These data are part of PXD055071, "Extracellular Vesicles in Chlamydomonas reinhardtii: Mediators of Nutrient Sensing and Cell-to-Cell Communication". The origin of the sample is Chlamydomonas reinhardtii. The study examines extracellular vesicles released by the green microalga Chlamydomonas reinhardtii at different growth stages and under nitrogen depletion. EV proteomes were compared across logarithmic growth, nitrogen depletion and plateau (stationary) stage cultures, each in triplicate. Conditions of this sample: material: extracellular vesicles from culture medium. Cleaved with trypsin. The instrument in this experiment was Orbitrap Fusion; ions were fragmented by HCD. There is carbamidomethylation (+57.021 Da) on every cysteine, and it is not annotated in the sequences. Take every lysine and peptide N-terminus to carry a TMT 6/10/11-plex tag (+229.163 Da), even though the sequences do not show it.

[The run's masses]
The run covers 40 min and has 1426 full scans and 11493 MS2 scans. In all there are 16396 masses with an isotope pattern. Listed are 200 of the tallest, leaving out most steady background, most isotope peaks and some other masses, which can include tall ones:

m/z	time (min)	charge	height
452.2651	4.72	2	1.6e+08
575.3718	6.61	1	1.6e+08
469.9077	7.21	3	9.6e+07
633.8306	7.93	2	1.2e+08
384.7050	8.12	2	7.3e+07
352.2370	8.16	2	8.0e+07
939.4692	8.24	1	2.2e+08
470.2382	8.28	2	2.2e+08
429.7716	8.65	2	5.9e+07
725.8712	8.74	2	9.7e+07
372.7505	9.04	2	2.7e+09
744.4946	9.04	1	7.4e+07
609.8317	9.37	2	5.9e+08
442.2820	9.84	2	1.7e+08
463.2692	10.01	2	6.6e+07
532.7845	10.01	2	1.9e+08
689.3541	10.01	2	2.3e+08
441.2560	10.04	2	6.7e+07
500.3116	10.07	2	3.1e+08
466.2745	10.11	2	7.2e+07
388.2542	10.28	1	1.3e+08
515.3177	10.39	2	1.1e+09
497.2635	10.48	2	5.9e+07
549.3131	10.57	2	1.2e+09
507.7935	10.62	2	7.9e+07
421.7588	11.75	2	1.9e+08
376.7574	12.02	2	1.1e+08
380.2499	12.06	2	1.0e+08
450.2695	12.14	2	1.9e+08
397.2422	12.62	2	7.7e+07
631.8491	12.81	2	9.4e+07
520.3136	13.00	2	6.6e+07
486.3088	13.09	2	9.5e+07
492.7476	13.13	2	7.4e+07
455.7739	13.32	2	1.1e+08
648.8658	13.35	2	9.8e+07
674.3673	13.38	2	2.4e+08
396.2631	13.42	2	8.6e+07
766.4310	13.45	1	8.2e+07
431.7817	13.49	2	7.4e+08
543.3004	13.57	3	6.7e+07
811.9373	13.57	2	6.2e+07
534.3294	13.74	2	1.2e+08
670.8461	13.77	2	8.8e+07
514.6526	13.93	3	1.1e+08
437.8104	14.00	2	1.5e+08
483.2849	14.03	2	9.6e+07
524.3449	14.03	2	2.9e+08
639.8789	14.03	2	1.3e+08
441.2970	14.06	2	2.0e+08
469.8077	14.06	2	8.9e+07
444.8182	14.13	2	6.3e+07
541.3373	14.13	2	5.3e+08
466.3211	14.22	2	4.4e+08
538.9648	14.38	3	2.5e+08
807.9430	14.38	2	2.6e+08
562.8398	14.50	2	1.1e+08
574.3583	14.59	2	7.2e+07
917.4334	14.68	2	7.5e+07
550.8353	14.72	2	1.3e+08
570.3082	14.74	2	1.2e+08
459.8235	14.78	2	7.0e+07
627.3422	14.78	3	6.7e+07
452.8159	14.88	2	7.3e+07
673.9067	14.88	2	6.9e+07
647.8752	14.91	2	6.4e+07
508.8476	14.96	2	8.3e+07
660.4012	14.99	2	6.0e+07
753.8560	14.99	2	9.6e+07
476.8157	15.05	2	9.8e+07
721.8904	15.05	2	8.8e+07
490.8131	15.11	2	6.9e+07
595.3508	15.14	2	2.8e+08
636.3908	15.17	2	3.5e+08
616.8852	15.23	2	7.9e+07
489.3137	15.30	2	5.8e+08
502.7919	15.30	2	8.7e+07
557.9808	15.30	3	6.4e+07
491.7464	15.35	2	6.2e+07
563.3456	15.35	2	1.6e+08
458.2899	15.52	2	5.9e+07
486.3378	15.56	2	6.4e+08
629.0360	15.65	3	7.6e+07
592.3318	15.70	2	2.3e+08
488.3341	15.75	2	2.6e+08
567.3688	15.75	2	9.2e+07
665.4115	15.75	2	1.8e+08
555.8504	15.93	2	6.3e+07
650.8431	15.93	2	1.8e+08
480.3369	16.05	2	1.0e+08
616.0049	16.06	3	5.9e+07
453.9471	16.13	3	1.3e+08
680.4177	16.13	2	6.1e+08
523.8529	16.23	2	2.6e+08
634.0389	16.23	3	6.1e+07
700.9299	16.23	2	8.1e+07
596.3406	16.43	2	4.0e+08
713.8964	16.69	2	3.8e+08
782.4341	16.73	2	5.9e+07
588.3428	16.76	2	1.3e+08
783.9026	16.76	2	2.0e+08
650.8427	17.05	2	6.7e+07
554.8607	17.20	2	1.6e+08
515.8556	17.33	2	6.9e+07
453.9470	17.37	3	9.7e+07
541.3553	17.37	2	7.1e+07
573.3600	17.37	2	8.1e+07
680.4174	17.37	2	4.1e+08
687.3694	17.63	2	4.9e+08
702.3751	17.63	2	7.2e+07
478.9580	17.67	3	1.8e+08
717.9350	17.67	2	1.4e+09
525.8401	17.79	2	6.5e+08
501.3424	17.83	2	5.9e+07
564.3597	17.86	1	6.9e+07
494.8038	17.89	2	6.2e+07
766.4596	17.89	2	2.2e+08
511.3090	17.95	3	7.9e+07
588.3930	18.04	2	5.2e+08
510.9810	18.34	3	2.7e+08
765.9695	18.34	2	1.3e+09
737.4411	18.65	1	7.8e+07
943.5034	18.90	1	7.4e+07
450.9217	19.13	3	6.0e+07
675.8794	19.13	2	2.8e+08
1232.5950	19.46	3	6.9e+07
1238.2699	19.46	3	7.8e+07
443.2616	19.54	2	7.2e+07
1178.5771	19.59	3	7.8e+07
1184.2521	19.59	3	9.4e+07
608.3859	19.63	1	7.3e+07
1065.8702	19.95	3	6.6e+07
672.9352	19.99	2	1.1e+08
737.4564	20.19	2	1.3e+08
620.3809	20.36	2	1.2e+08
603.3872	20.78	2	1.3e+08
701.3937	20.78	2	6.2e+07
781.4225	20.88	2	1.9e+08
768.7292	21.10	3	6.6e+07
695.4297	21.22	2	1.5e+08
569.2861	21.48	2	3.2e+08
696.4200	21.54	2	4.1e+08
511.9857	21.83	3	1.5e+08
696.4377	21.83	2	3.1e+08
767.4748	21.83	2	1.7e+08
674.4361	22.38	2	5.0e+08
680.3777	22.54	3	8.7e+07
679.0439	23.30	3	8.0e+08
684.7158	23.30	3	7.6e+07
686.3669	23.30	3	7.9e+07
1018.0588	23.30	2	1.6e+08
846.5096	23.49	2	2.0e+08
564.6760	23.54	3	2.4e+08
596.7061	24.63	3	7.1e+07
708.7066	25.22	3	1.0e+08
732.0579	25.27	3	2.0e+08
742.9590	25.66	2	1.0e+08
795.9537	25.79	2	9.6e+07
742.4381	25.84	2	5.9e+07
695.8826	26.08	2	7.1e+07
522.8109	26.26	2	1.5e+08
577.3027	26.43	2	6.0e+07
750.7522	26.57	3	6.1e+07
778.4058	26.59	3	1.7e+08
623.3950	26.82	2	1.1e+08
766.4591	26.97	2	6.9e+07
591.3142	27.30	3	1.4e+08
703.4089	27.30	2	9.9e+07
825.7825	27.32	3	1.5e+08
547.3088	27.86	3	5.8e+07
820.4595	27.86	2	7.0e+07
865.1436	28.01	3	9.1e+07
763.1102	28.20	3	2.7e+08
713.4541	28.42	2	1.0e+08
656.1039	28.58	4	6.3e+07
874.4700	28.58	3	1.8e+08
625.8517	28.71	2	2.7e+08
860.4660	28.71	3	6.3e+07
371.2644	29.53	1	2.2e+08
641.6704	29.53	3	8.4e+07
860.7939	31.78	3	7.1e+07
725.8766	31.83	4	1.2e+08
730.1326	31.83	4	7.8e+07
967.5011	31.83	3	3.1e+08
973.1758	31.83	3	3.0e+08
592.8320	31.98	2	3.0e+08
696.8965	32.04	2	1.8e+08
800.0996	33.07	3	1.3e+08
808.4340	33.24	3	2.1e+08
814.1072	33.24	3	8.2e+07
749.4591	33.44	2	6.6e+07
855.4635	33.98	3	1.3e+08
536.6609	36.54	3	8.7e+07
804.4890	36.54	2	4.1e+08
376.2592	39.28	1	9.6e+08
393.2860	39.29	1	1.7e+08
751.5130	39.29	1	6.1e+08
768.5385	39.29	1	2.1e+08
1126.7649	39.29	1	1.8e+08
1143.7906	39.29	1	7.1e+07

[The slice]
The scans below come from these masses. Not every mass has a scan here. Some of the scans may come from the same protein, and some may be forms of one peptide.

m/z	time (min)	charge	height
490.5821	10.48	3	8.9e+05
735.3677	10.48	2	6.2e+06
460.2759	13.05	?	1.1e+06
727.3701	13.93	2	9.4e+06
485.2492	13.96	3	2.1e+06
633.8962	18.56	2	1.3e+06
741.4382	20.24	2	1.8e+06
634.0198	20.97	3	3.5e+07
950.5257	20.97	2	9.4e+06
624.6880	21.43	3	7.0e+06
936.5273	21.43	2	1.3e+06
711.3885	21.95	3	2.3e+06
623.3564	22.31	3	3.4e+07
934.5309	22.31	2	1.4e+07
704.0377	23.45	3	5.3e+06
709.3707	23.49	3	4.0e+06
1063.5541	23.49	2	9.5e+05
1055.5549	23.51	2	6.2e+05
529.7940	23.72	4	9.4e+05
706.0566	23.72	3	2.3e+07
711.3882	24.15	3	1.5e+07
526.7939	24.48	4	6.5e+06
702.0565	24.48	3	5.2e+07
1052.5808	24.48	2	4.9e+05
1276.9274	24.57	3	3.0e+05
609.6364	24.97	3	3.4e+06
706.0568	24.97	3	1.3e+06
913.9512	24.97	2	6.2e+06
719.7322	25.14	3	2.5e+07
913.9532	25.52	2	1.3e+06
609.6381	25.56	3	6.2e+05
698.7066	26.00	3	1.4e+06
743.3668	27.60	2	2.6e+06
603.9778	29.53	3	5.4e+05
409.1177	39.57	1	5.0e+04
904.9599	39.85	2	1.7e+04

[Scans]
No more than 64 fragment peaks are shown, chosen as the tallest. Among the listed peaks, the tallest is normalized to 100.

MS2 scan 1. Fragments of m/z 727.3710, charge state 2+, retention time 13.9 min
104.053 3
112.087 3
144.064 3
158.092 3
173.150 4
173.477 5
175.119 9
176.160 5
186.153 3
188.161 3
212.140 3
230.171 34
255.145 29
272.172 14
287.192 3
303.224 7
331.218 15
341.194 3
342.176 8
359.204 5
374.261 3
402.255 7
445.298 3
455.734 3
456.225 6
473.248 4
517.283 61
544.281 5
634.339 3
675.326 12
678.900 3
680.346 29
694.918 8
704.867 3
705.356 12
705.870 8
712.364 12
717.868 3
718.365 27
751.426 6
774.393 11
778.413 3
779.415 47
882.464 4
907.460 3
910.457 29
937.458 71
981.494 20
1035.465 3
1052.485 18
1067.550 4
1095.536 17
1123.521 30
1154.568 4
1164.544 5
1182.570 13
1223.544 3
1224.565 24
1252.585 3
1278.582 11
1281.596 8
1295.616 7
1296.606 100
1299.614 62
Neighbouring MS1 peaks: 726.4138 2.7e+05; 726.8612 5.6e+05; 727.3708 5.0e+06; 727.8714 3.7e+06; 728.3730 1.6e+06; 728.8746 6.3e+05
Top candidate: TADYVMANSPR 99%
From: Pherophorin domain-containing protein (CHLRE_09g396100v5, A0A2K3DD77)
Peak identities:
ion	m/z
y1	175.119
y2	272.172
y3	359.204
y4	473.248
y5	544.281
y6	675.326
y7	774.393
y8	937.458
y9	1052.485
y10	1123.521
b1	331.218
b2	402.255
b3	517.283
b4	680.346
b5	779.415
b6	910.457
b7	981.494
b8	1095.536
b9	1182.570
y1-17	158.092
y2-17	255.145
y3-18	341.194
y3-17	342.176
y4-17	456.225
y9-17	1035.465
a1	303.224
a2	374.261
a6	882.464
a9	1154.568
p-18^2	718.365
Imm-M	104.053
Imm-R-17	112.087
cleaved tag	230.171

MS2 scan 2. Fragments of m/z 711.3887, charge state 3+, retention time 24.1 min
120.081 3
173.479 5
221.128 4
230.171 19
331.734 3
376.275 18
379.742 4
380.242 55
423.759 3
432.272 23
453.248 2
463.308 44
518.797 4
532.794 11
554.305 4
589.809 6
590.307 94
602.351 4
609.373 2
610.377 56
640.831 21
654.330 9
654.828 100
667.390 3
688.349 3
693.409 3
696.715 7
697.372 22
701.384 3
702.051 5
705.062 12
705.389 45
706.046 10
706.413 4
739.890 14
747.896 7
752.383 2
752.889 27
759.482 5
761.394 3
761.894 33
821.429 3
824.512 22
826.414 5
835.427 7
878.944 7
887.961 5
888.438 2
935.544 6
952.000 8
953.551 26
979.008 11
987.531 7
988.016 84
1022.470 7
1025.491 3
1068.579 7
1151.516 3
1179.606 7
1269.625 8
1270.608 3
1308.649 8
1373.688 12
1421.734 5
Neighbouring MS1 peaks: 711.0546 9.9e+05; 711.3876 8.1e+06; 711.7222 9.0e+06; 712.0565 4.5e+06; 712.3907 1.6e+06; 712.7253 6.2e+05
Top candidate: KGDSW(+31.99)DELTFSK 90%
From: Pherophorin domain-containing protein (CHLRE_09g396100v5, A0A2K3DD77)
Peak identities:
ion	m/z
y1	376.275
y2	463.308
y3	610.377
y5	824.512
y6	953.551
y7	1068.579
y9	1373.688
b3	759.482
b3^2	380.242
b4^2	423.759
b5^2	532.794
b6	1179.606
b6^2	590.307
b7	1308.649
b7^2	654.828
b8	1421.734
b9^2	761.894
b10^2	835.427
b11^2	878.944
y4-18	693.409
y6-18	935.544
y8-17	1269.625
b9-18^2	752.889
p-18^3	705.389
Imm-F	120.081
cleaved tag	230.171

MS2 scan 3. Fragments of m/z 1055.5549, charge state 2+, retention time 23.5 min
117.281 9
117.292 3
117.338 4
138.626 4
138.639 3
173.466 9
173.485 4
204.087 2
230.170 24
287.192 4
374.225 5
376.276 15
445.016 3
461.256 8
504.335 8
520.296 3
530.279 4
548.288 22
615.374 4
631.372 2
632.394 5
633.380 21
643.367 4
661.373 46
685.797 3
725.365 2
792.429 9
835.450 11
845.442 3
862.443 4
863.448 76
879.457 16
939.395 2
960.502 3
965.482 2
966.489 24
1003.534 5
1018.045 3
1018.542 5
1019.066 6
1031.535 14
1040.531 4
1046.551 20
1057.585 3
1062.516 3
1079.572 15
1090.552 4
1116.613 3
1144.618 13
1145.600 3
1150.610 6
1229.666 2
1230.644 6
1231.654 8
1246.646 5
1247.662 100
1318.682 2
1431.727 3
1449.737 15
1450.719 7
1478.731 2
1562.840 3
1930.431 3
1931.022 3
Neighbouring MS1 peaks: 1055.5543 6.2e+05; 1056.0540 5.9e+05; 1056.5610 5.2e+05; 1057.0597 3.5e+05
Top candidate: GSSSLW(+15.99)PALSSCQQK 90%
From: Pherophorin domain-containing protein (CHLRE_09g396100v5, A0A2K3DD77)
Peak identities:
ion	m/z
y1	376.276
y2	504.335
y3	632.394
y4	792.429
y5	879.457
y6	966.489
y7	1079.572
y8	1150.610
y9	1247.662
y10	1449.737
b1	287.192
b2	374.225
b3	461.256
b4	548.288
b5	661.373
b6	863.448
b7	960.502
b8	1031.535
b9	1144.618
b10	1231.654
b11	1318.682
y9-17	1230.644
y10-18	1431.727
b4-18	530.279
b5-18	643.367
b6-18	845.442
a4	520.296
a5	633.380
a6	835.450
p-18^2	1046.551
cleaved tag	230.170

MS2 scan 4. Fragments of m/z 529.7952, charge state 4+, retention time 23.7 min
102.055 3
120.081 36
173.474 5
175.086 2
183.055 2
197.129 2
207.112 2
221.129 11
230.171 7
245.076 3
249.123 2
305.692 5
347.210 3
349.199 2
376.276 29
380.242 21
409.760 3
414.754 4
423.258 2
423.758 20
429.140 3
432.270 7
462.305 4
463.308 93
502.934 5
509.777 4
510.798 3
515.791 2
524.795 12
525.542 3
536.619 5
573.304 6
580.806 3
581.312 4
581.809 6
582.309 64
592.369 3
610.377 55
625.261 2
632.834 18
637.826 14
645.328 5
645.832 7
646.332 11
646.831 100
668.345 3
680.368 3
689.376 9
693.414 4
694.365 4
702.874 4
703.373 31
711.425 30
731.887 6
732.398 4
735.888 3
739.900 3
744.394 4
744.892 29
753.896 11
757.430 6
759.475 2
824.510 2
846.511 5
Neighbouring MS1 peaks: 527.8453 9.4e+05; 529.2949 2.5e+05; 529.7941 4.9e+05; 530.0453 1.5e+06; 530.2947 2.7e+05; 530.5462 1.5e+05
Against scan 2, the neutral mass is about 15.99 Da lighter. The peaks in common include that scan's b3, b3^2, b4^2, y1, y2, y3 and y5. Moved by the same mass, divided by the ion's charge: scan 2's b5^2 to 524.795, b6^2 to 582.309, b7^2 to 646.831, b9^2 to 753.896.
Top candidate: KGDSW(+15.99)DELTFSK 90%
From: Pherophorin domain-containing protein (CHLRE_09g396100v5, A0A2K3DD77)
Peak identities:
ion	m/z
y1	376.276
y2	463.308
y3	610.377
y3^2	305.692
y4	711.425
y5	824.510
b3	759.475
b3^2	380.242
b4	846.511
b4^2	423.758
b5^2	524.795
b6^2	582.309
b7^2	646.831
b8^2	703.373
b9^2	753.896
y3-18	592.369
y4-18	693.414
y4-18^2	347.210
b4-18^2	414.754
b5-18^2	515.791
b6-18^2	573.304
b7-18^2	637.826
b8-18^2	694.365
b9-18^2	744.892
p-17^4	525.542
internal TF-28	221.129
internal DE	245.076
internal TF	249.123
Imm-E	102.055
Imm-F	120.081
cleaved tag	230.171

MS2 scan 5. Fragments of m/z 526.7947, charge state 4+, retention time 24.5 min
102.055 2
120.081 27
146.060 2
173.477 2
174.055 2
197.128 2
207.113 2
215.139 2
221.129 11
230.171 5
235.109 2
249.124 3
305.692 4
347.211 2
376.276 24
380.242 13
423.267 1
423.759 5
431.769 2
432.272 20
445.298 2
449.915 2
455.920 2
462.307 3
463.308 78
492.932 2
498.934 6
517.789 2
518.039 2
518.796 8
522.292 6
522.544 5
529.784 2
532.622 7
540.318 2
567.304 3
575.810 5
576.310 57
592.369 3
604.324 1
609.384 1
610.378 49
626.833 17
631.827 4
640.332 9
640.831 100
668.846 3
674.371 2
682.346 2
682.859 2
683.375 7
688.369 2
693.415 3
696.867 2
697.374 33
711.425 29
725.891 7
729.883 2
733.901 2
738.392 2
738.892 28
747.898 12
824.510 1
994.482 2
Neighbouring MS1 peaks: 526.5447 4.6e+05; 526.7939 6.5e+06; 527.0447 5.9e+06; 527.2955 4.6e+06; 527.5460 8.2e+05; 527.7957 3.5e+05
Against scan 4, this peptide measures about 12.00 Da lighter. Recurring here: scan 4's b3^2, b4^2, y1, y2, y3, y3^2, y4 and y5. Moved by the same mass, divided by the ion's charge: that scan's b5^2 to 518.796, b6^2 to 576.310, b7^2 to 640.831, b8^2 to 697.374, b9^2 to 747.898.
Top candidate: KGDSW(+3.99)DELTFSK 90%
From: Pherophorin domain-containing protein (CHLRE_09g396100v5, A0A2K3DD77)
Peak identities:
ion	m/z
y1	376.276
y2	463.308
y3	610.378
y3^2	305.692
y4	711.425
y5	824.510
b3^2	380.242
b4^2	423.759
b5^2	518.796
b6^2	576.310
b7^2	640.831
b8^2	697.374
b9^2	747.898
y2-18	445.298
y3-18	592.369
y4-18	693.415
y4-18^2	347.211
b6-18^2	567.304
b7-18^2	631.827
b8-18^2	688.369
b9-18^2	738.892
p-18^4	522.292
internal LT-18	197.128
internal FS-28	207.113
internal LT	215.139
internal TF-28	221.129
internal FS	235.109
internal TF	249.124
Imm-E	102.055
Imm-F	120.081
cleaved tag	230.171
p-18^4+i	522.544

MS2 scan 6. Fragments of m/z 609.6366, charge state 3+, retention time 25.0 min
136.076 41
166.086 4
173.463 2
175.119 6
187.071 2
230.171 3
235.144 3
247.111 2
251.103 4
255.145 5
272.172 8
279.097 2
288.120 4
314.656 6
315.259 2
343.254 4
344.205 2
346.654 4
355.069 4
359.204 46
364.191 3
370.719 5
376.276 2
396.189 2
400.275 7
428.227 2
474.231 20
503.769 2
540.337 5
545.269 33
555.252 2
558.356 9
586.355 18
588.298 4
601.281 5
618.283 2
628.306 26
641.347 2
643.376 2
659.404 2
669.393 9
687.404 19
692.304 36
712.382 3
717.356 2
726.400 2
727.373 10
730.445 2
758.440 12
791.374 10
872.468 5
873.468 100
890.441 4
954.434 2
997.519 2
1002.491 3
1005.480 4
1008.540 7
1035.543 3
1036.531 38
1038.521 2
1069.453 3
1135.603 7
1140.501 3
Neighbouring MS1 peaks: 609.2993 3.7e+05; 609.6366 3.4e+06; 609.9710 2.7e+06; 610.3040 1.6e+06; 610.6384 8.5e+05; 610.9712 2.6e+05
Relative to scan 1, the neutral mass is about 373.16 Da heavier. Recurring here: that scan's y1, y2 and y3.
Top candidate: LGWTADYVM(+15.99)AN(+0.98)SPR 99%
From: Pherophorin domain-containing protein (CHLRE_09g396100v5, A0A2K3DD77)
Peak identities:
ion	m/z
y1	175.119
y2	272.172
y3	359.204
y4	474.231
y5	545.269
y6	692.304
y6^2	346.654
y7	791.374
y7^2	396.189
y8	954.434
y9	1069.453
y10	1140.501
b1	343.254
b2	400.275
b3	586.355
b4	687.404
b5	758.440
b6	873.468
b7	1036.531
b8	1135.603
y2-17	255.145
y6-64	628.306
y6-64^2	314.656
y7-64	727.373
y7-64^2	364.191
y8-64	890.441
b4-18	669.393
a1	315.259
a3	558.356
a4	659.404
a5	730.445
a7	1008.540
internal AD	187.071
internal VM(+15.99)	247.111
internal DY-28	251.103
internal DY	279.097
internal TAD	288.120
Imm-Y	136.076
cleaved tag	230.171

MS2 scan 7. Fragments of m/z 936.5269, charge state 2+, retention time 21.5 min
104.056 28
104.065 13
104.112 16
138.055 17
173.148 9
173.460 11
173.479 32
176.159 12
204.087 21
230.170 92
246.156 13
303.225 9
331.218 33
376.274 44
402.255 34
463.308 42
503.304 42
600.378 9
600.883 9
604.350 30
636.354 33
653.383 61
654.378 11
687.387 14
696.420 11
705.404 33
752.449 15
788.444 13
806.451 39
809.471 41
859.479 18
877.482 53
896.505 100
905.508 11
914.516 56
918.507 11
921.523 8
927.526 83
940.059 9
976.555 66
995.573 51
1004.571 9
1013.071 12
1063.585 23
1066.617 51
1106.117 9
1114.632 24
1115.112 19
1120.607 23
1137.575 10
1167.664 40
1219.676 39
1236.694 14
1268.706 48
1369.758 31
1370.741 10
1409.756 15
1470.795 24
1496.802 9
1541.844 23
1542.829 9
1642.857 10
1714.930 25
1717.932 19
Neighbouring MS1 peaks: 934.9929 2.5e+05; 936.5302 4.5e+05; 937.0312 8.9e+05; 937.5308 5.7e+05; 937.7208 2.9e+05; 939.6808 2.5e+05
Top candidate: TATTTTAVSGVW(+3.99)SK 90%
From: Pherophorin domain-containing protein (CHLRE_09g396100v5, A0A2K3DD77)
Peak identities:
ion	m/z
y1	376.274
y2	463.308
y3	653.383
y4	752.449
y5	809.471
y6	896.505
y7	995.573
y8	1066.617
y9	1167.664
y10	1268.706
y11	1369.758
y12	1470.795
y13	1541.844
b1	331.218
b2	402.255
b3	503.304
b4	604.350
b5	705.404
b6	806.451
b7	877.482
b8	976.555
b9	1063.585
b10	1120.607
b11	1219.676
b12	1409.756
b13	1496.802
y3-17	636.354
b5-18	687.387
b6-18	788.444
b7-18	859.479
a1	303.225
p-18^2	927.526
cleaved tag	230.170

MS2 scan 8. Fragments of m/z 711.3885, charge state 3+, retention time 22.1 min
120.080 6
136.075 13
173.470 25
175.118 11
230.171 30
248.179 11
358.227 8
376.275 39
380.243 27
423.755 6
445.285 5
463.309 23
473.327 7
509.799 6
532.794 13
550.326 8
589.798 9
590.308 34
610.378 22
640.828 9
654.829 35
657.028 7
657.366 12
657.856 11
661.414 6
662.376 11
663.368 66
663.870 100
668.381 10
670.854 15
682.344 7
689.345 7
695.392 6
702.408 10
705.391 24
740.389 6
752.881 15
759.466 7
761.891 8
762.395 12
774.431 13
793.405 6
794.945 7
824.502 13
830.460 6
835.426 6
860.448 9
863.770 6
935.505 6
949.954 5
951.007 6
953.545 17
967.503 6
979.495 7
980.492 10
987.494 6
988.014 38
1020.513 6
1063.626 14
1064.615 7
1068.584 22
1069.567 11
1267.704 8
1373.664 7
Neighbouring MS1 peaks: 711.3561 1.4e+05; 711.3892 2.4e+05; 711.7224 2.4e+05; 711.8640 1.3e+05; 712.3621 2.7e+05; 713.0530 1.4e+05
The same precursor as scan 2, but 2 min earlier. Recurring here: scan 2's b10^2, y1, y2, y3, y5, y6, y7 and y9.
Top candidate: KGDSW(+31.99)DELTFSK 90%
From: Pherophorin domain-containing protein (CHLRE_09g396100v5, A0A2K3DD77)
Peak identities:
ion	m/z
y1	376.275
y2	463.309
y3	610.378
y5	824.502
y6	953.545
y7	1068.584
y9	1373.664
b3	759.466
b3^2	380.243
b4^2	423.755
b5^2	532.794
b6^2	590.308
b7^2	654.829
b9^2	761.891
b10^2	835.426
b9-18^2	752.881
p-18^3	705.391
Imm-F	120.080
cleaved tag	230.171
b9^2+i	762.395

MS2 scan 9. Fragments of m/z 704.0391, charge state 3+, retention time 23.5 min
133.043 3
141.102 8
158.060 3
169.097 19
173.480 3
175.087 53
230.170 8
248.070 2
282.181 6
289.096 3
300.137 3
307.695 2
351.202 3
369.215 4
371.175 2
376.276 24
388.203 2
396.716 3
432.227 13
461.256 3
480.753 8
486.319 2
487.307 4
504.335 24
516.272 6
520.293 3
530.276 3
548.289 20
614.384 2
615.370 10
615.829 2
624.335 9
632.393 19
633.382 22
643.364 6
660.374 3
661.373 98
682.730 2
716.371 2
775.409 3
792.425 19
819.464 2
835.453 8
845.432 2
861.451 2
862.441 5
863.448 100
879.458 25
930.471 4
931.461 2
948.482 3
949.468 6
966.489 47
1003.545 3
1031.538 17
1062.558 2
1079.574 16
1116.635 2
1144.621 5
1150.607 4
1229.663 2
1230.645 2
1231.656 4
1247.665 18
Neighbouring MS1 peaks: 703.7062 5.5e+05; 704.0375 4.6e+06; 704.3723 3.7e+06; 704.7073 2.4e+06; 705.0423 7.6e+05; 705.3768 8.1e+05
Same neutral mass as scan 3, in a different charge state and at about the same time. Shared peaks include scan 3's y2, y3, y4, y5, y6, y7, y8 and y9.
Top candidate: GSSSLW(+15.99)PALSSCQQK 90%
From: Pherophorin domain-containing protein (CHLRE_09g396100v5, A0A2K3DD77)
Peak identities:
ion	m/z
y1	376.276
y2	504.335
y3	632.393
y4	792.425
y4^2	396.716
y5	879.458
y6	966.489
y7	1079.574
y8	1150.607
y9	1247.665
y9^2	624.335
b3	461.256
b4	548.289
b5	661.373
b6	863.448
b8	1031.538
b9	1144.621
b10	1231.656
y2-17	487.307
y3-18	614.384
y3-17	615.370
y4-17^2	388.203
y5-18	861.451
y6-18	948.482
y6-17	949.468
y9-18	1229.663
y9-17	1230.645
y9-17^2	615.829
y10-18^2	716.371
b4-18	530.276
b5-18	643.364
b6-18	845.432
a4	520.293
a5	633.382
a6	835.453
a8	1003.545
a9	1116.635
internal PA-28	141.102
internal PA	169.097
internal SC	248.070
internal PAL	282.181
internal CQ	289.096
internal W(+15.99)P	300.137
internal PALS	369.215
Imm-C(cam)	133.043
cleaved tag	230.170

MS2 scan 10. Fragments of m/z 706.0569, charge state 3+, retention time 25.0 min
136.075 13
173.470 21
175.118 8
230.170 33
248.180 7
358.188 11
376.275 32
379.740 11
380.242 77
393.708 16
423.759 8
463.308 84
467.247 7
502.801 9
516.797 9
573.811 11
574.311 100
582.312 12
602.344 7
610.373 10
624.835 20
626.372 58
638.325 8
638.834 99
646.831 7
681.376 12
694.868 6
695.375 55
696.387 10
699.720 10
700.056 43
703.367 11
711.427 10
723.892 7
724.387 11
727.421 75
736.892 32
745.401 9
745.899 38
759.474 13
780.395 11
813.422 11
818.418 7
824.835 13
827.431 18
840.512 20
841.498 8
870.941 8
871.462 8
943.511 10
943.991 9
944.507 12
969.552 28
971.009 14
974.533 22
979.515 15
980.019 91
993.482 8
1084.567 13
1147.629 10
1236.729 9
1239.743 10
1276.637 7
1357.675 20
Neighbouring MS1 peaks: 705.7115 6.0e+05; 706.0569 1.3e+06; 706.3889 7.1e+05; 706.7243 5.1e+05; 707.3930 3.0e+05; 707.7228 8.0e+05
Top candidate: unidentified

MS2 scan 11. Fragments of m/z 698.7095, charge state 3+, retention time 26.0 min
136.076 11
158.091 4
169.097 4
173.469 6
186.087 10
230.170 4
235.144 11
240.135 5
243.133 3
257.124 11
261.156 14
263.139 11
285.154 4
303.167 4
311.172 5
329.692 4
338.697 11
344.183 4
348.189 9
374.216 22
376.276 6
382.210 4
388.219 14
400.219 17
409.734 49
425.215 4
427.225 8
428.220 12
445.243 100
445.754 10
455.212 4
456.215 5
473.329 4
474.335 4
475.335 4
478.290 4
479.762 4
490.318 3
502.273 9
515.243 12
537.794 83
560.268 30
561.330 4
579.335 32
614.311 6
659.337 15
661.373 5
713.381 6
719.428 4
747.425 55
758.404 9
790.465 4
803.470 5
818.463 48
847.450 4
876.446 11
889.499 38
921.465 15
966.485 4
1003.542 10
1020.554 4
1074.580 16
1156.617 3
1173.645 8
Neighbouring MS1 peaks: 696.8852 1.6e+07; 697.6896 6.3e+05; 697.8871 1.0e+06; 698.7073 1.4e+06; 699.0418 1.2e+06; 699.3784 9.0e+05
Against scan 3, the neutral mass is about 15.99 Da lighter. The peaks in common include that scan's b5, y1 and y6. Moved by the same mass: scan 3's b6 to 847.450.
Top candidate: GSSSLWPALSSCQQK 90%
From: Pherophorin domain-containing protein (CHLRE_09g396100v5, A0A2K3DD77)
Peak identities:
ion	m/z
y1	376.276
y6	966.485
b5	661.373
b6	847.450
cleaved tag	230.170

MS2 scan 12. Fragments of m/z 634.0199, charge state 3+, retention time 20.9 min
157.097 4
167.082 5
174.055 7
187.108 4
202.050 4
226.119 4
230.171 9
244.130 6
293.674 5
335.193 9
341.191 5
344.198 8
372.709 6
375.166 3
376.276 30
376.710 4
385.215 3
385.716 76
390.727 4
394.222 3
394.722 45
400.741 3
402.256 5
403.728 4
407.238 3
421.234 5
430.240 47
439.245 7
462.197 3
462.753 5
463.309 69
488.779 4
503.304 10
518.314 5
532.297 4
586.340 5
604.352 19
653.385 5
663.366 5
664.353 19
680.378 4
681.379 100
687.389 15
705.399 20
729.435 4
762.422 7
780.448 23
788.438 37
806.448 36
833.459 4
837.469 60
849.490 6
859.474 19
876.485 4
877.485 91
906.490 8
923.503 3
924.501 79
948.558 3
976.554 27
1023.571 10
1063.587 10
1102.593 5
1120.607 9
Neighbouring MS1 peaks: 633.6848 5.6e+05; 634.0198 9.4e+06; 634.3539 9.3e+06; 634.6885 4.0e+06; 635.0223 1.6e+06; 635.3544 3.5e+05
Relative to scan 7, this peptide measures about 28.00 Da heavier. Shared peaks include scan 7's b5, b6, b7, b8, b9, b10, y1 and y2. Shifted by that mass: that scan's y3 to 681.379, y4 to 780.448, y5 to 837.469, y6 to 924.501, y7 to 1023.571.
Top candidate: TATTTTAVSGVW(+31.99)SK 90%
From: Pherophorin domain-containing protein (CHLRE_09g396100v5, A0A2K3DD77)
Peak identities:
ion	m/z
y1	376.276
y2	463.309
y3	681.379
y3^2	341.191
y4	780.448
y4^2	390.727
y5	837.469
y6	924.501
y6^2	462.753
y7	1023.571
b2	402.256
b3	503.304
b4	604.352
b5	705.399
b6	806.448
b7	877.485
b8	976.554
b9	1063.587
b10	1120.607
y3-18	663.366
y3-17	664.353
y6-18	906.490
b4-18	586.340
b5-18	687.389
b6-18	788.438
b7-18	859.474
b10-18	1102.593
a7	849.490
a8	948.558
internal GV	157.097
internal VS	187.108
internal VSG-18	226.119
internal VSG	244.130
internal GVW(+31.99)	375.166
internal SGVW(+31.99)	462.197
cleaved tag	230.171

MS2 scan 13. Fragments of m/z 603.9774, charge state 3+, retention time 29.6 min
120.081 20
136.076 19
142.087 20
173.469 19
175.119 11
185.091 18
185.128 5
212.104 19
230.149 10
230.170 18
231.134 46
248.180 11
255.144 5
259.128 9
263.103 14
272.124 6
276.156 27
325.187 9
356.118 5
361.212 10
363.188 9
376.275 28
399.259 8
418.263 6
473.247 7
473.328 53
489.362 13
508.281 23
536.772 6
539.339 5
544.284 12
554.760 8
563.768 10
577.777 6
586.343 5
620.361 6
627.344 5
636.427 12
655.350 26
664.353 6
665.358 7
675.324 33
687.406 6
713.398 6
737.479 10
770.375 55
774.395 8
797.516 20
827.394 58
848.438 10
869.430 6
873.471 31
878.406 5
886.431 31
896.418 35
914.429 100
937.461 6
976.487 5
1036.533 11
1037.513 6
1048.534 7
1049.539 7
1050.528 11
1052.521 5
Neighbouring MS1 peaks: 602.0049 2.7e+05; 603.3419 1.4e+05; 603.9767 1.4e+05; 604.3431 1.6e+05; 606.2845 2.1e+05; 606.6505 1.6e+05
Relative to scan 1, the neutral mass is about 356.18 Da heavier. The peaks in common include that scan's y1, y4, y5, y6, y7 and y8. Moved by the same mass: scan 1's b1 to 687.406 (b4 here), b3 to 873.471 (b6 here), b4 to 1036.533 (b7 here).
Top candidate: LGWTADYVMANSPR 90%
From: Pherophorin domain-containing protein (CHLRE_09g396100v5, A0A2K3DD77)
Peak identities:
ion	m/z
y1	175.119
y4	473.247
y5	544.284
y6	675.324
y7	774.395
y8	937.461
b4	687.406
b6	873.471
b7	1036.533
y2-17	255.144
Imm-Y	136.076
cleaved tag	230.170

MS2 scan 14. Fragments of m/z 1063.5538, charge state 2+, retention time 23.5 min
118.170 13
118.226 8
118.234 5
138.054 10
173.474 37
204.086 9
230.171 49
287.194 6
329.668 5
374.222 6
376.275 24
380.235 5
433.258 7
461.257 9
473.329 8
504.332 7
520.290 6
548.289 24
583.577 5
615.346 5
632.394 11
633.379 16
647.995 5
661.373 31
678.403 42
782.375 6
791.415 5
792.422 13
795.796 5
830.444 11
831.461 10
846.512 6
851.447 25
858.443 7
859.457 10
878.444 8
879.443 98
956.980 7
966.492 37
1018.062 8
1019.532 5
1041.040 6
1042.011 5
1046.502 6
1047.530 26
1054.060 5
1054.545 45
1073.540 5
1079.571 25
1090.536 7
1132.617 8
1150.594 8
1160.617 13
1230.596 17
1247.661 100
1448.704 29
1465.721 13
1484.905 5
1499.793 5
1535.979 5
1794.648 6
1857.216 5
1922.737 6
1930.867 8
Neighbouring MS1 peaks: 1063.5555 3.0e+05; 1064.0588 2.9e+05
Compared with scan 11, the neutral mass is about 31.99 Da heavier. Recurring here: that scan's b5, y1 and y6. Shifted by that mass: that scan's b6 to 879.443.
Top candidate: GSSSLW(+31.99)PALSSCQQK 90%
From: Pherophorin domain-containing protein (CHLRE_09g396100v5, A0A2K3DD77)
Peak identities:
ion	m/z
y1	376.275
y2	504.332
y3	632.394
y4	792.422
y6	966.492
y7	1079.571
y8	1150.594
y10	1465.721
b1	287.194
b2	374.222
b3	461.257
b4	548.289
b5	661.373
b6	879.443
b8	1047.530
b9	1160.617
b10	1247.661
y8-18	1132.617
y10-17	1448.704
a3	433.258
a4	520.290
a5	633.379
a6	851.447
a8	1019.532
p-18^2	1054.545
cleaved tag	230.171

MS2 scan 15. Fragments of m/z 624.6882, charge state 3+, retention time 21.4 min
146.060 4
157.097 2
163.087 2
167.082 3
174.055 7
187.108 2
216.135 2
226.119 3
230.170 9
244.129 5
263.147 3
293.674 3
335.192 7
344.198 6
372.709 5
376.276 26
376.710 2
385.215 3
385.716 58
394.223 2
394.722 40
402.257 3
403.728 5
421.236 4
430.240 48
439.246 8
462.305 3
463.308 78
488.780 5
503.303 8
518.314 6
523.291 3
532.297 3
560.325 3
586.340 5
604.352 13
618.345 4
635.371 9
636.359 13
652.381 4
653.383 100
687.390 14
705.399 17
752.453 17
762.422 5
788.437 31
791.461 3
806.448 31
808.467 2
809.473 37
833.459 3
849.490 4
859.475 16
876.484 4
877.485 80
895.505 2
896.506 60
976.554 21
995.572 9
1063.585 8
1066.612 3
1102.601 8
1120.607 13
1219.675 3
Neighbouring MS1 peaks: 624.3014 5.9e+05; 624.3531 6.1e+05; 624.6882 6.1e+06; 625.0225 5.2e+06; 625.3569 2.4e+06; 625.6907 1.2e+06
Same neutral mass as scan 7, at another charge and at about the same time. Shared peaks include scan 7's y1, y2, y3, y4, y5, y6, y7 and y8.
Top candidate: TATTTTAVSGVW(+3.99)SK 90%
From: Pherophorin domain-containing protein (CHLRE_09g396100v5, A0A2K3DD77)
Peak identities:
ion	m/z
y1	376.276
y2	463.308
y3	653.383
y4	752.453
y5	809.473
y6	896.506
y7	995.572
y8	1066.612
b2	402.257
b3	503.303
b4	604.352
b5	705.399
b6	806.448
b7	877.485
b8	976.554
b9	1063.585
b10	1120.607
b11	1219.675
y3-18	635.371
y3-17	636.359
y5-18	791.461
y13-18^2	762.422
b4-18	586.340
b5-18	687.390
b6-18	788.437
b7-18	859.475
b10-18	1102.601
a7	849.490
internal GV	157.097
internal VS	187.108
internal VSG-18	226.119
internal VSG	244.129
cleaved tag	230.170

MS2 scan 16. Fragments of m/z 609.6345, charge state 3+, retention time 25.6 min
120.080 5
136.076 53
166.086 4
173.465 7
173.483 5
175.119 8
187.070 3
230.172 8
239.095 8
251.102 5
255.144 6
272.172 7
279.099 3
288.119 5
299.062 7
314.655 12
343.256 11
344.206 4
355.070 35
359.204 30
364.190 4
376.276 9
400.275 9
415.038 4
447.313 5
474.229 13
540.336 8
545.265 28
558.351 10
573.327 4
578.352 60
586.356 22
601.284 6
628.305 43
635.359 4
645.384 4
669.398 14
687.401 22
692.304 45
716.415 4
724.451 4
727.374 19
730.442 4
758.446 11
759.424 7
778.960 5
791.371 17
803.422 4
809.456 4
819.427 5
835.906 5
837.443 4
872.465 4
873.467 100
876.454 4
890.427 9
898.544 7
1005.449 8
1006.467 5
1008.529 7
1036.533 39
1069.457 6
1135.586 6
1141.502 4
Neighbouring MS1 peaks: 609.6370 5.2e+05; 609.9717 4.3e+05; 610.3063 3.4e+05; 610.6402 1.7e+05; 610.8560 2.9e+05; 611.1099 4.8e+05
Same precursor as scan 6. Recurring here: that scan's y1, y2, y3, y4, y5, y6, y7 and y9.
Top candidate: LGWTADYVM(+15.99)AN(+0.98)SPR 99%
From: Pherophorin domain-containing protein (CHLRE_09g396100v5, A0A2K3DD77)
Peak identities:
ion	m/z
y1	175.119
y2	272.172
y3	359.204
y4	474.229
y5	545.265
y6	692.304
y7	791.371
y9	1069.457
b1	343.256
b2	400.275
b3	586.356
b4	687.401
b5	758.446
b6	873.467
b7	1036.533
b8	1135.586
y2-17	255.144
y6-64	628.305
y7-64	727.374
b4-18	669.398
a3	558.351
a5	730.442
a7	1008.529
internal AD	187.070
internal DY-28	251.102
internal DY	279.099
internal TAD	288.119
Imm-Y	136.076
cleaved tag	230.172

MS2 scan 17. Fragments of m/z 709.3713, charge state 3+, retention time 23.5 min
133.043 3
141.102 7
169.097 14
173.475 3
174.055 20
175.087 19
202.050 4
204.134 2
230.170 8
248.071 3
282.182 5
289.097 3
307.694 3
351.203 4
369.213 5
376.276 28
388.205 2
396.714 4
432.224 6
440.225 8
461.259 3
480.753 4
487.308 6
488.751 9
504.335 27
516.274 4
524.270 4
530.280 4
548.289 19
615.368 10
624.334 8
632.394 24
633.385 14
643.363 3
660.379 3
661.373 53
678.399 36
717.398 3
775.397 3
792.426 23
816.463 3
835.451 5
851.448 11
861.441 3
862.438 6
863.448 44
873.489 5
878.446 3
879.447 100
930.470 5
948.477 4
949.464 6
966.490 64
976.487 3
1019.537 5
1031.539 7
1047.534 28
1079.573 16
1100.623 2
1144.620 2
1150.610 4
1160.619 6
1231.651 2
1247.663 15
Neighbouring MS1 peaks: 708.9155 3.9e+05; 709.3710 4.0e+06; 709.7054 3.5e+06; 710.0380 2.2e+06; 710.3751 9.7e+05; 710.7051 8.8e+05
Same neutral mass as scan 14, in a different charge state and at about the same time. Shared peaks include that scan's b9, y1, y2, y3, y4, y6, y7 and y8.
Top candidate: GSSSLW(+31.99)PALSSCQQK 90%
From: Pherophorin domain-containing protein (CHLRE_09g396100v5, A0A2K3DD77)
Peak identities:
ion	m/z
y1	376.276
y2	504.335
y3	632.394
y4	792.426
y4^2	396.714
y6	966.490
y7	1079.573
y8	1150.610
y9^2	624.334
b3	461.259
b4	548.289
b5	661.373
b6	879.447
b7	976.487
b8	1047.534
b9	1160.619
y2-17	487.308
y3-17	615.368
y4-17	775.397
y4-17^2	388.205
y5-17	862.438
y6-18	948.477
y6-17	949.464
b4-18	530.280
b5-18	643.363
a6	851.448
a8	1019.537
internal PA-28	141.102
internal PA	169.097
internal SC	248.071
internal PAL	282.182
internal CQ	289.097
internal PALS	369.213
Imm-C(cam)	133.043
cleaved tag	230.170

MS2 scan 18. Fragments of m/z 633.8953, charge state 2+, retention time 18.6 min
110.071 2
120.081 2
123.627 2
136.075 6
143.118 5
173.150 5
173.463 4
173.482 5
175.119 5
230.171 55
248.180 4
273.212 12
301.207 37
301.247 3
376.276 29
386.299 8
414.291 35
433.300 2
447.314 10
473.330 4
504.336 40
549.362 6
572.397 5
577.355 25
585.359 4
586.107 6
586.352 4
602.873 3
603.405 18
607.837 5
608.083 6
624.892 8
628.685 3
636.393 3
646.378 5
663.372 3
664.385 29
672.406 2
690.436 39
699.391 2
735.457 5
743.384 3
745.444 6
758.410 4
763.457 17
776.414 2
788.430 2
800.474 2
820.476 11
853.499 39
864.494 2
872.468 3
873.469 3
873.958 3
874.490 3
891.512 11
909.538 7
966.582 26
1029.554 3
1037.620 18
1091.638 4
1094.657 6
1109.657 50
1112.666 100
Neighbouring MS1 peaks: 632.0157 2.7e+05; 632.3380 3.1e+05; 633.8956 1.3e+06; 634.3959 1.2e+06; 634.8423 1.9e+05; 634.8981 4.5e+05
Top candidate: ALYSVGAK 99%
From: Pherophorin domain-containing protein (CHLRE_09g396100v5, A0A2K3DD77)
Peak identities:
ion	m/z
y1	376.276
y2	447.314
y3	504.336
y4	603.405
y5	690.436
y6	853.499
y7	966.582
b1	301.207
b2	414.291
b3	577.355
b4	664.385
b5	763.457
b6	820.476
b7	891.512
b4-18	646.378
b5-18	745.444
a1	273.212
a2	386.299
a3	549.362
a4	636.393
a5	735.457
p-18^2	624.892
Imm-Y	136.075
cleaved tag	230.171

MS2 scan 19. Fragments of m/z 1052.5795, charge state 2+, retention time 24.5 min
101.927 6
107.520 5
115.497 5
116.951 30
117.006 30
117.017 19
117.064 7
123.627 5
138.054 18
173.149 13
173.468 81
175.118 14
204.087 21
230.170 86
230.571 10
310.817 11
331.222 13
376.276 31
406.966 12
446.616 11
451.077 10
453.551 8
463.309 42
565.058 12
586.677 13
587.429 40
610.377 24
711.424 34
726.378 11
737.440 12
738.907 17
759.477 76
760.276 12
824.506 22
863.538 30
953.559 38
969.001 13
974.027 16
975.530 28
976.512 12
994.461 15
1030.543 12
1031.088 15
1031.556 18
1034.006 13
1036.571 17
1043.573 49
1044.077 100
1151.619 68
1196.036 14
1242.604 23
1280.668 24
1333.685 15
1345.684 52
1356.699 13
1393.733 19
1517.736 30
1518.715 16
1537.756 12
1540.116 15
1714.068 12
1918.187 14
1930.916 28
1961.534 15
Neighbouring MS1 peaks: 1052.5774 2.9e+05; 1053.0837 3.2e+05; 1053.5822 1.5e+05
The same neutral mass as scan 5, in a different charge state and at about the same time. The peaks in common include that scan's y1, y2, y3, y4 and y5.
Top candidate: KGDSW(+3.99)DELTFSK 85%
From: Pherophorin domain-containing protein (CHLRE_09g396100v5, A0A2K3DD77)
Peak identities:
ion	m/z
y1	376.276
y2	463.309
y3	610.377
y4	711.424
y5	824.506
y6	953.559
y9	1345.684
y11	1517.736
b1	587.429
b3	759.477
b5	1036.571
b6	1151.619
b7	1280.668
b8	1393.733
p-18^2	1043.573
p-17^2	1044.077
cleaved tag	230.170

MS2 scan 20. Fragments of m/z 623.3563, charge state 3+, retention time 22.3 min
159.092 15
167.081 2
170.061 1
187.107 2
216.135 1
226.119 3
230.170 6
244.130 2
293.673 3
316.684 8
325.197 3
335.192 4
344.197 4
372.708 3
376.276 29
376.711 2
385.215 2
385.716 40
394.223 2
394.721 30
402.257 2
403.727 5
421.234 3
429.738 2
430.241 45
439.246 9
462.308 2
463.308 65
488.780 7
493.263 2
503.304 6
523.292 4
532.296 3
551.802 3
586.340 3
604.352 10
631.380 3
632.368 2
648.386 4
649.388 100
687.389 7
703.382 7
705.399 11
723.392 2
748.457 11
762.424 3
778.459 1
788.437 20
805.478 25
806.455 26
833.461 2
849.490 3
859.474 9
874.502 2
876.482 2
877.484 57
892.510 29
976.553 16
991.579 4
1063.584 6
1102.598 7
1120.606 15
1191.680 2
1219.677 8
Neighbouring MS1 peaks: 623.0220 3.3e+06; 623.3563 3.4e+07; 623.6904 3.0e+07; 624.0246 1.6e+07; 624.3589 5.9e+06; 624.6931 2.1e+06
Compared with scan 7, this peptide measures about 3.99 Da lighter. Recurring here: that scan's b6, b7, b8, b9, b10, b11, y1 and y2. Shifted by that mass: that scan's y3 to 649.388, y4 to 748.457, y5 to 805.478, y6 to 892.510, y7 to 991.579.
Top candidate: TATTTTAVSGVWSK 99%
From: Pherophorin domain-containing protein (CHLRE_09g396100v5, A0A2K3DD77)
Peak identities:
ion	m/z
y1	376.276
y2	463.308
y3	649.388
y3^2	325.197
y4	748.457
y5	805.478
y6	892.510
y7	991.579
b2	402.257
b3	503.304
b4	604.352
b5	705.399
b6	806.455
b7	877.484
b8	976.553
b9	1063.584
b10	1120.606
b11	1219.677
y3-18	631.380
y3-17	632.368
y3-17^2	316.684
y6-18	874.502
b4-18	586.340
b5-18	687.389
b6-18	788.437
b7-18	859.474
b10-18	1102.598
a7	849.490
a11	1191.680
internal VS	187.107
internal VSG-18	226.119
internal VSG	244.130
Imm-W	159.092
cleaved tag	230.170

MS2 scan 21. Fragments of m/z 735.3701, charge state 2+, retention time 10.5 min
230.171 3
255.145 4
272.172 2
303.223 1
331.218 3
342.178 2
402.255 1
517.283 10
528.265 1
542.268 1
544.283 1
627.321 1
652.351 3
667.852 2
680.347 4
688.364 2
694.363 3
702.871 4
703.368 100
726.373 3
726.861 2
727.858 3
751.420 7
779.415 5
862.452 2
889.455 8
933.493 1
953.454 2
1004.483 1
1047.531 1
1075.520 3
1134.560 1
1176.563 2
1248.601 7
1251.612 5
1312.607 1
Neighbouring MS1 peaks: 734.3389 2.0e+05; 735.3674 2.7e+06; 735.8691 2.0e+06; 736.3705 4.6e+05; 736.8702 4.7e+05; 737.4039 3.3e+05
Compared with scan 1, this peptide measures about 16.00 Da heavier. Shared peaks include that scan's b1, b2, b3, b4, b5, y2 and y5. Moved by the same mass: scan 1's y8 to 953.454.
Top candidate: TADYVM(+15.99)ANSPR 99%
From: Pherophorin domain-containing protein (CHLRE_09g396100v5, A0A2K3DD77)
Peak identities:
ion	m/z
y2	272.172
y5	544.283
y8	953.454
b1	331.218
b2	402.255
b3	517.283
b4	680.347
b5	779.415
y2-17	255.145
y3-17	342.178
y6-64	627.321
y8-64	889.455
y9-64	1004.483
y10-64	1075.520
b6-64	862.452
b7-64	933.493
b8-64	1047.531
b9-64	1134.560
a1	303.223
a4	652.351
a5	751.420
p-64^2	703.368
p-17^2	726.861
cleaved tag	230.171

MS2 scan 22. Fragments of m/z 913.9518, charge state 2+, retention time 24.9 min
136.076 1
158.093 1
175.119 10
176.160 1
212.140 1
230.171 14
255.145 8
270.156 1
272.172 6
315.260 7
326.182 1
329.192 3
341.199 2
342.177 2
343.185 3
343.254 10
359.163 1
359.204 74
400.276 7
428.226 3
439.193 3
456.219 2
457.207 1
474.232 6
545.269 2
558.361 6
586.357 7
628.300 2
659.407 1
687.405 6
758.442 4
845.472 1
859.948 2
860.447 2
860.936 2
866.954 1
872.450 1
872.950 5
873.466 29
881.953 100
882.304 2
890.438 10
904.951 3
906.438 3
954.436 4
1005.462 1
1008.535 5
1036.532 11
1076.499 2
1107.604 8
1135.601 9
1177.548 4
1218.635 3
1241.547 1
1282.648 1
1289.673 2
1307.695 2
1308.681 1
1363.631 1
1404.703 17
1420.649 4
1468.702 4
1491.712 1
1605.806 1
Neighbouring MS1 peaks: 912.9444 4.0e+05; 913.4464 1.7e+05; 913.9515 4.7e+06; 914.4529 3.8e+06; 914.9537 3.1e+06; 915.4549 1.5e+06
The same neutral mass as scan 6, at another charge and at about the same time. Shared peaks include that scan's b7, b8, y1, y2, y3, y4, y5 and y8.
Top candidate: LGWTADYVM(+15.99)AN(+0.98)SPR 99%
From: Pherophorin domain-containing protein (CHLRE_09g396100v5, A0A2K3DD77)
Peak identities:
ion	m/z
y1	175.119
y2	272.172
y3	359.204
y4	474.232
y5	545.269
y8	954.436
y11	1241.547
b1	343.254
b2	400.276
b3	586.357
b4	687.405
b5	758.442
b6	873.466
b7	1036.532
b8	1135.601
b11	1468.702
y1-17	158.093
y2-17	255.145
y3-17	342.177
y4-18	456.219
y4-17	457.207
y8-64	890.438
y9-64	1005.462
y10-64	1076.499
y11-64	1177.548
y12-64	1363.631
y13-64	1420.649
b9-64	1218.635
b10-64	1289.673
b11-64	1404.703
a1	315.260
a3	558.361
a4	659.407
a6	845.472
a7	1008.535
a8	1107.604
p-64^2	881.953
p-18^2	904.951
Imm-Y	136.076
cleaved tag	230.171

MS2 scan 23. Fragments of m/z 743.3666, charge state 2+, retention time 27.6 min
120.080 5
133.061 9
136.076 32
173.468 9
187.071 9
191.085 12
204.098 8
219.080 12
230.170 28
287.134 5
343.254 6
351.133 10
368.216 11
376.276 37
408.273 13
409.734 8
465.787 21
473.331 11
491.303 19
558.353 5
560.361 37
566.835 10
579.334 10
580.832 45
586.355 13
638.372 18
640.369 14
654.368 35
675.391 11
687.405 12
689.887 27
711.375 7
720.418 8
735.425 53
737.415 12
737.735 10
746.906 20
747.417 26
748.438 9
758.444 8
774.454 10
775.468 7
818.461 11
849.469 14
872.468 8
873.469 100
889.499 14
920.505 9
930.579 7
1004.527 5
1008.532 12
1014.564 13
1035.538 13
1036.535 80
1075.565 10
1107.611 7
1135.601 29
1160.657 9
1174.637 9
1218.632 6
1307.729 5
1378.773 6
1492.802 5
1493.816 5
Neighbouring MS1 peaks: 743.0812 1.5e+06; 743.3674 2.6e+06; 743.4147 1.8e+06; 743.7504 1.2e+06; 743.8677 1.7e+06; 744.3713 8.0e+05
Against scan 13, this peptide measures about 324.19 Da lighter. Recurring here: that scan's b4, b6 and b7. Shifted by that mass: that scan's y6 to 351.133 (y3 here).
Top candidate: LGWTADYVM(+15.99)AN 99%
From: Pherophorin domain-containing protein (CHLRE_09g396100v5, A0A2K3DD77)
Peak identities:
ion	m/z
y1	133.061
y2	204.098
y3	351.133
b1	343.254
b3	586.355
b4	687.405
b5	758.444
b6	873.469
b7	1036.535
b8	1135.601
y2-17	187.071
y3-64	287.134
b9-64	1218.632
a7	1008.532
a8	1107.611
Imm-Y	136.076
cleaved tag	230.170

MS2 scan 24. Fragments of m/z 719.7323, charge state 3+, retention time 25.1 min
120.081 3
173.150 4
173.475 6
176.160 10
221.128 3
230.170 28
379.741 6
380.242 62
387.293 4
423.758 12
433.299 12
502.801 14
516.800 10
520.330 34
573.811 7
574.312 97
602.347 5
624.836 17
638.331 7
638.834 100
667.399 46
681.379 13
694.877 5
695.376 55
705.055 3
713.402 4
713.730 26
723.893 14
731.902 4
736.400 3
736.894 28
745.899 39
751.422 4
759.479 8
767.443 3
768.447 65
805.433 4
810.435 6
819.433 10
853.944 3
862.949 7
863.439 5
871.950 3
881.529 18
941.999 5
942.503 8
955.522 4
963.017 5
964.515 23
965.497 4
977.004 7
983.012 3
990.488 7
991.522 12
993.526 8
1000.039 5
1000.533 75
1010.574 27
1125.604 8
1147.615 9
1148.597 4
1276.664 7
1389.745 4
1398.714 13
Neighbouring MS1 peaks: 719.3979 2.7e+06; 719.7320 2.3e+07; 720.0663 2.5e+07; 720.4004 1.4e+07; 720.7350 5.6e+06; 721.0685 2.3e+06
Top candidate: no confident match

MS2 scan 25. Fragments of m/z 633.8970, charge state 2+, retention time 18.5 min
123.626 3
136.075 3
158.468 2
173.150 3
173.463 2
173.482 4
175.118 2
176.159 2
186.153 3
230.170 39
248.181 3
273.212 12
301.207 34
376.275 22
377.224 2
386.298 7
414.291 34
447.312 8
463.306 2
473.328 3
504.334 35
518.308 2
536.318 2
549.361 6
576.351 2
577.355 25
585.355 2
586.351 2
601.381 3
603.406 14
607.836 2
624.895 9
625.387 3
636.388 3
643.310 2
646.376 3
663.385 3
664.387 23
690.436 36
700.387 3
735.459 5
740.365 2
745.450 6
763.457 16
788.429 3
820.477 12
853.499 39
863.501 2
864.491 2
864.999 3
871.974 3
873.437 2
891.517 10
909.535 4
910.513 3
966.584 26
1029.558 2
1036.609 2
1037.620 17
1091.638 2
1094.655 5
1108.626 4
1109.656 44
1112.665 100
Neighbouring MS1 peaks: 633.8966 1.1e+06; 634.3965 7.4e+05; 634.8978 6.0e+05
Same precursor as scan 18 and at about the same time. The peaks in common include that scan's b7, y1, y2, y3, y4, y5, y6 and y7.
Top candidate: ALYSVGAK 99%
From: Pherophorin domain-containing protein (CHLRE_09g396100v5, A0A2K3DD77)
Peak identities:
ion	m/z
y1	376.275
y2	447.312
y3	504.334
y4	603.406
y5	690.436
y6	853.499
y7	966.584
b1	301.207
b2	414.291
b3	577.355
b4	664.387
b5	763.457
b6	820.477
b7	891.517
b4-18	646.376
b5-18	745.450
a1	273.212
a2	386.298
a3	549.361
a4	636.388
a5	735.459
p-18^2	624.895
p-17^2	625.387
Imm-Y	136.075
cleaved tag	230.170

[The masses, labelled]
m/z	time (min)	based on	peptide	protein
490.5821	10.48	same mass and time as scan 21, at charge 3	TADYVM(+15.99)ANSPR	Pherophorin domain-containing protein (A0A2K3DD77)
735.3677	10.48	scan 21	TADYVM(+15.99)ANSPR	Pherophorin domain-containing protein (A0A2K3DD77)
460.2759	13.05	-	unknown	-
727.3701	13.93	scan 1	TADYVMANSPR	Pherophorin domain-containing protein (A0A2K3DD77)
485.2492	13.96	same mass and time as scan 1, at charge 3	TADYVMANSPR	Pherophorin domain-containing protein (A0A2K3DD77)
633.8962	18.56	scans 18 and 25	ALYSVGAK	Pherophorin domain-containing protein (A0A2K3DD77)
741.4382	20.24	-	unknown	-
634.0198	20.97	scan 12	TATTTTAVSGVW(+31.99)SK	Pherophorin domain-containing protein (A0A2K3DD77)
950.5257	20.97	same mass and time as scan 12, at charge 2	TATTTTAVSGVW(+31.99)SK	Pherophorin domain-containing protein (A0A2K3DD77)
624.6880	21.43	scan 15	TATTTTAVSGVW(+3.99)SK	Pherophorin domain-containing protein (A0A2K3DD77)
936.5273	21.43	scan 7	TATTTTAVSGVW(+3.99)SK	Pherophorin domain-containing protein (A0A2K3DD77)
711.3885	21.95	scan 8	KGDSW(+31.99)DELTFSK	Pherophorin domain-containing protein (A0A2K3DD77)
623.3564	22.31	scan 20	TATTTTAVSGVWSK	Pherophorin domain-containing protein (A0A2K3DD77)
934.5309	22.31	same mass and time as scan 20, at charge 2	TATTTTAVSGVWSK	Pherophorin domain-containing protein (A0A2K3DD77)
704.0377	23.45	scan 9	GSSSLW(+15.99)PALSSCQQK	Pherophorin domain-containing protein (A0A2K3DD77)
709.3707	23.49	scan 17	GSSSLW(+31.99)PALSSCQQK	Pherophorin domain-containing protein (A0A2K3DD77)
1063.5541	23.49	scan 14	GSSSLW(+31.99)PALSSCQQK	Pherophorin domain-containing protein (A0A2K3DD77)
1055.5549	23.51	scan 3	GSSSLW(+15.99)PALSSCQQK	Pherophorin domain-containing protein (A0A2K3DD77)
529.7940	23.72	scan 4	KGDSW(+15.99)DELTFSK	Pherophorin domain-containing protein (A0A2K3DD77)
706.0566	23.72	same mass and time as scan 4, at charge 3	KGDSW(+15.99)DELTFSK	Pherophorin domain-containing protein (A0A2K3DD77)
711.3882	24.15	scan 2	KGDSW(+31.99)DELTFSK	Pherophorin domain-containing protein (A0A2K3DD77)
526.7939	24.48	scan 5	KGDSW(+3.99)DELTFSK	Pherophorin domain-containing protein (A0A2K3DD77)
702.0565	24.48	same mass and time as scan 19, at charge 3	KGDSW(+3.99)DELTFSK	Pherophorin domain-containing protein (A0A2K3DD77)
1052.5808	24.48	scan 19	KGDSW(+3.99)DELTFSK	Pherophorin domain-containing protein (A0A2K3DD77)
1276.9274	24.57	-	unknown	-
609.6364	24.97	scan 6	LGWTADYVM(+15.99)AN(+0.98)SPR	Pherophorin domain-containing protein (A0A2K3DD77)
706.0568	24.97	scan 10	unknown	-
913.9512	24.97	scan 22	LGWTADYVM(+15.99)AN(+0.98)SPR	Pherophorin domain-containing protein (A0A2K3DD77)
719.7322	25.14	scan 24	unknown	-
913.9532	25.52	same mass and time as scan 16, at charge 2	LGWTADYVM(+15.99)AN(+0.98)SPR	Pherophorin domain-containing protein (A0A2K3DD77)
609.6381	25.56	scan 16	LGWTADYVM(+15.99)AN(+0.98)SPR	Pherophorin domain-containing protein (A0A2K3DD77)
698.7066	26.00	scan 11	GSSSLWPALSSCQQK	Pherophorin domain-containing protein (A0A2K3DD77)
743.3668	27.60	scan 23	LGWTADYVM(+15.99)AN	Pherophorin domain-containing protein (A0A2K3DD77)
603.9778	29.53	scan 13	LGWTADYVMANSPR	Pherophorin domain-containing protein (A0A2K3DD77)
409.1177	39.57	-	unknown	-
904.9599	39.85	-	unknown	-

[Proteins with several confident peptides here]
- Scans 1, 2, 3, 4, 5, 6, 7, 8, 9, 11, 12, 13, 14, 15, 16, 17, 18, 19, 20, 21, 22, 23 and 25: 7 peptides of Pherophorin domain-containing protein (CHLRE_09g396100v5, A0A2K3DD77). These scans cover residues 18-32, 95-134 and 158-165 of its 175 residues.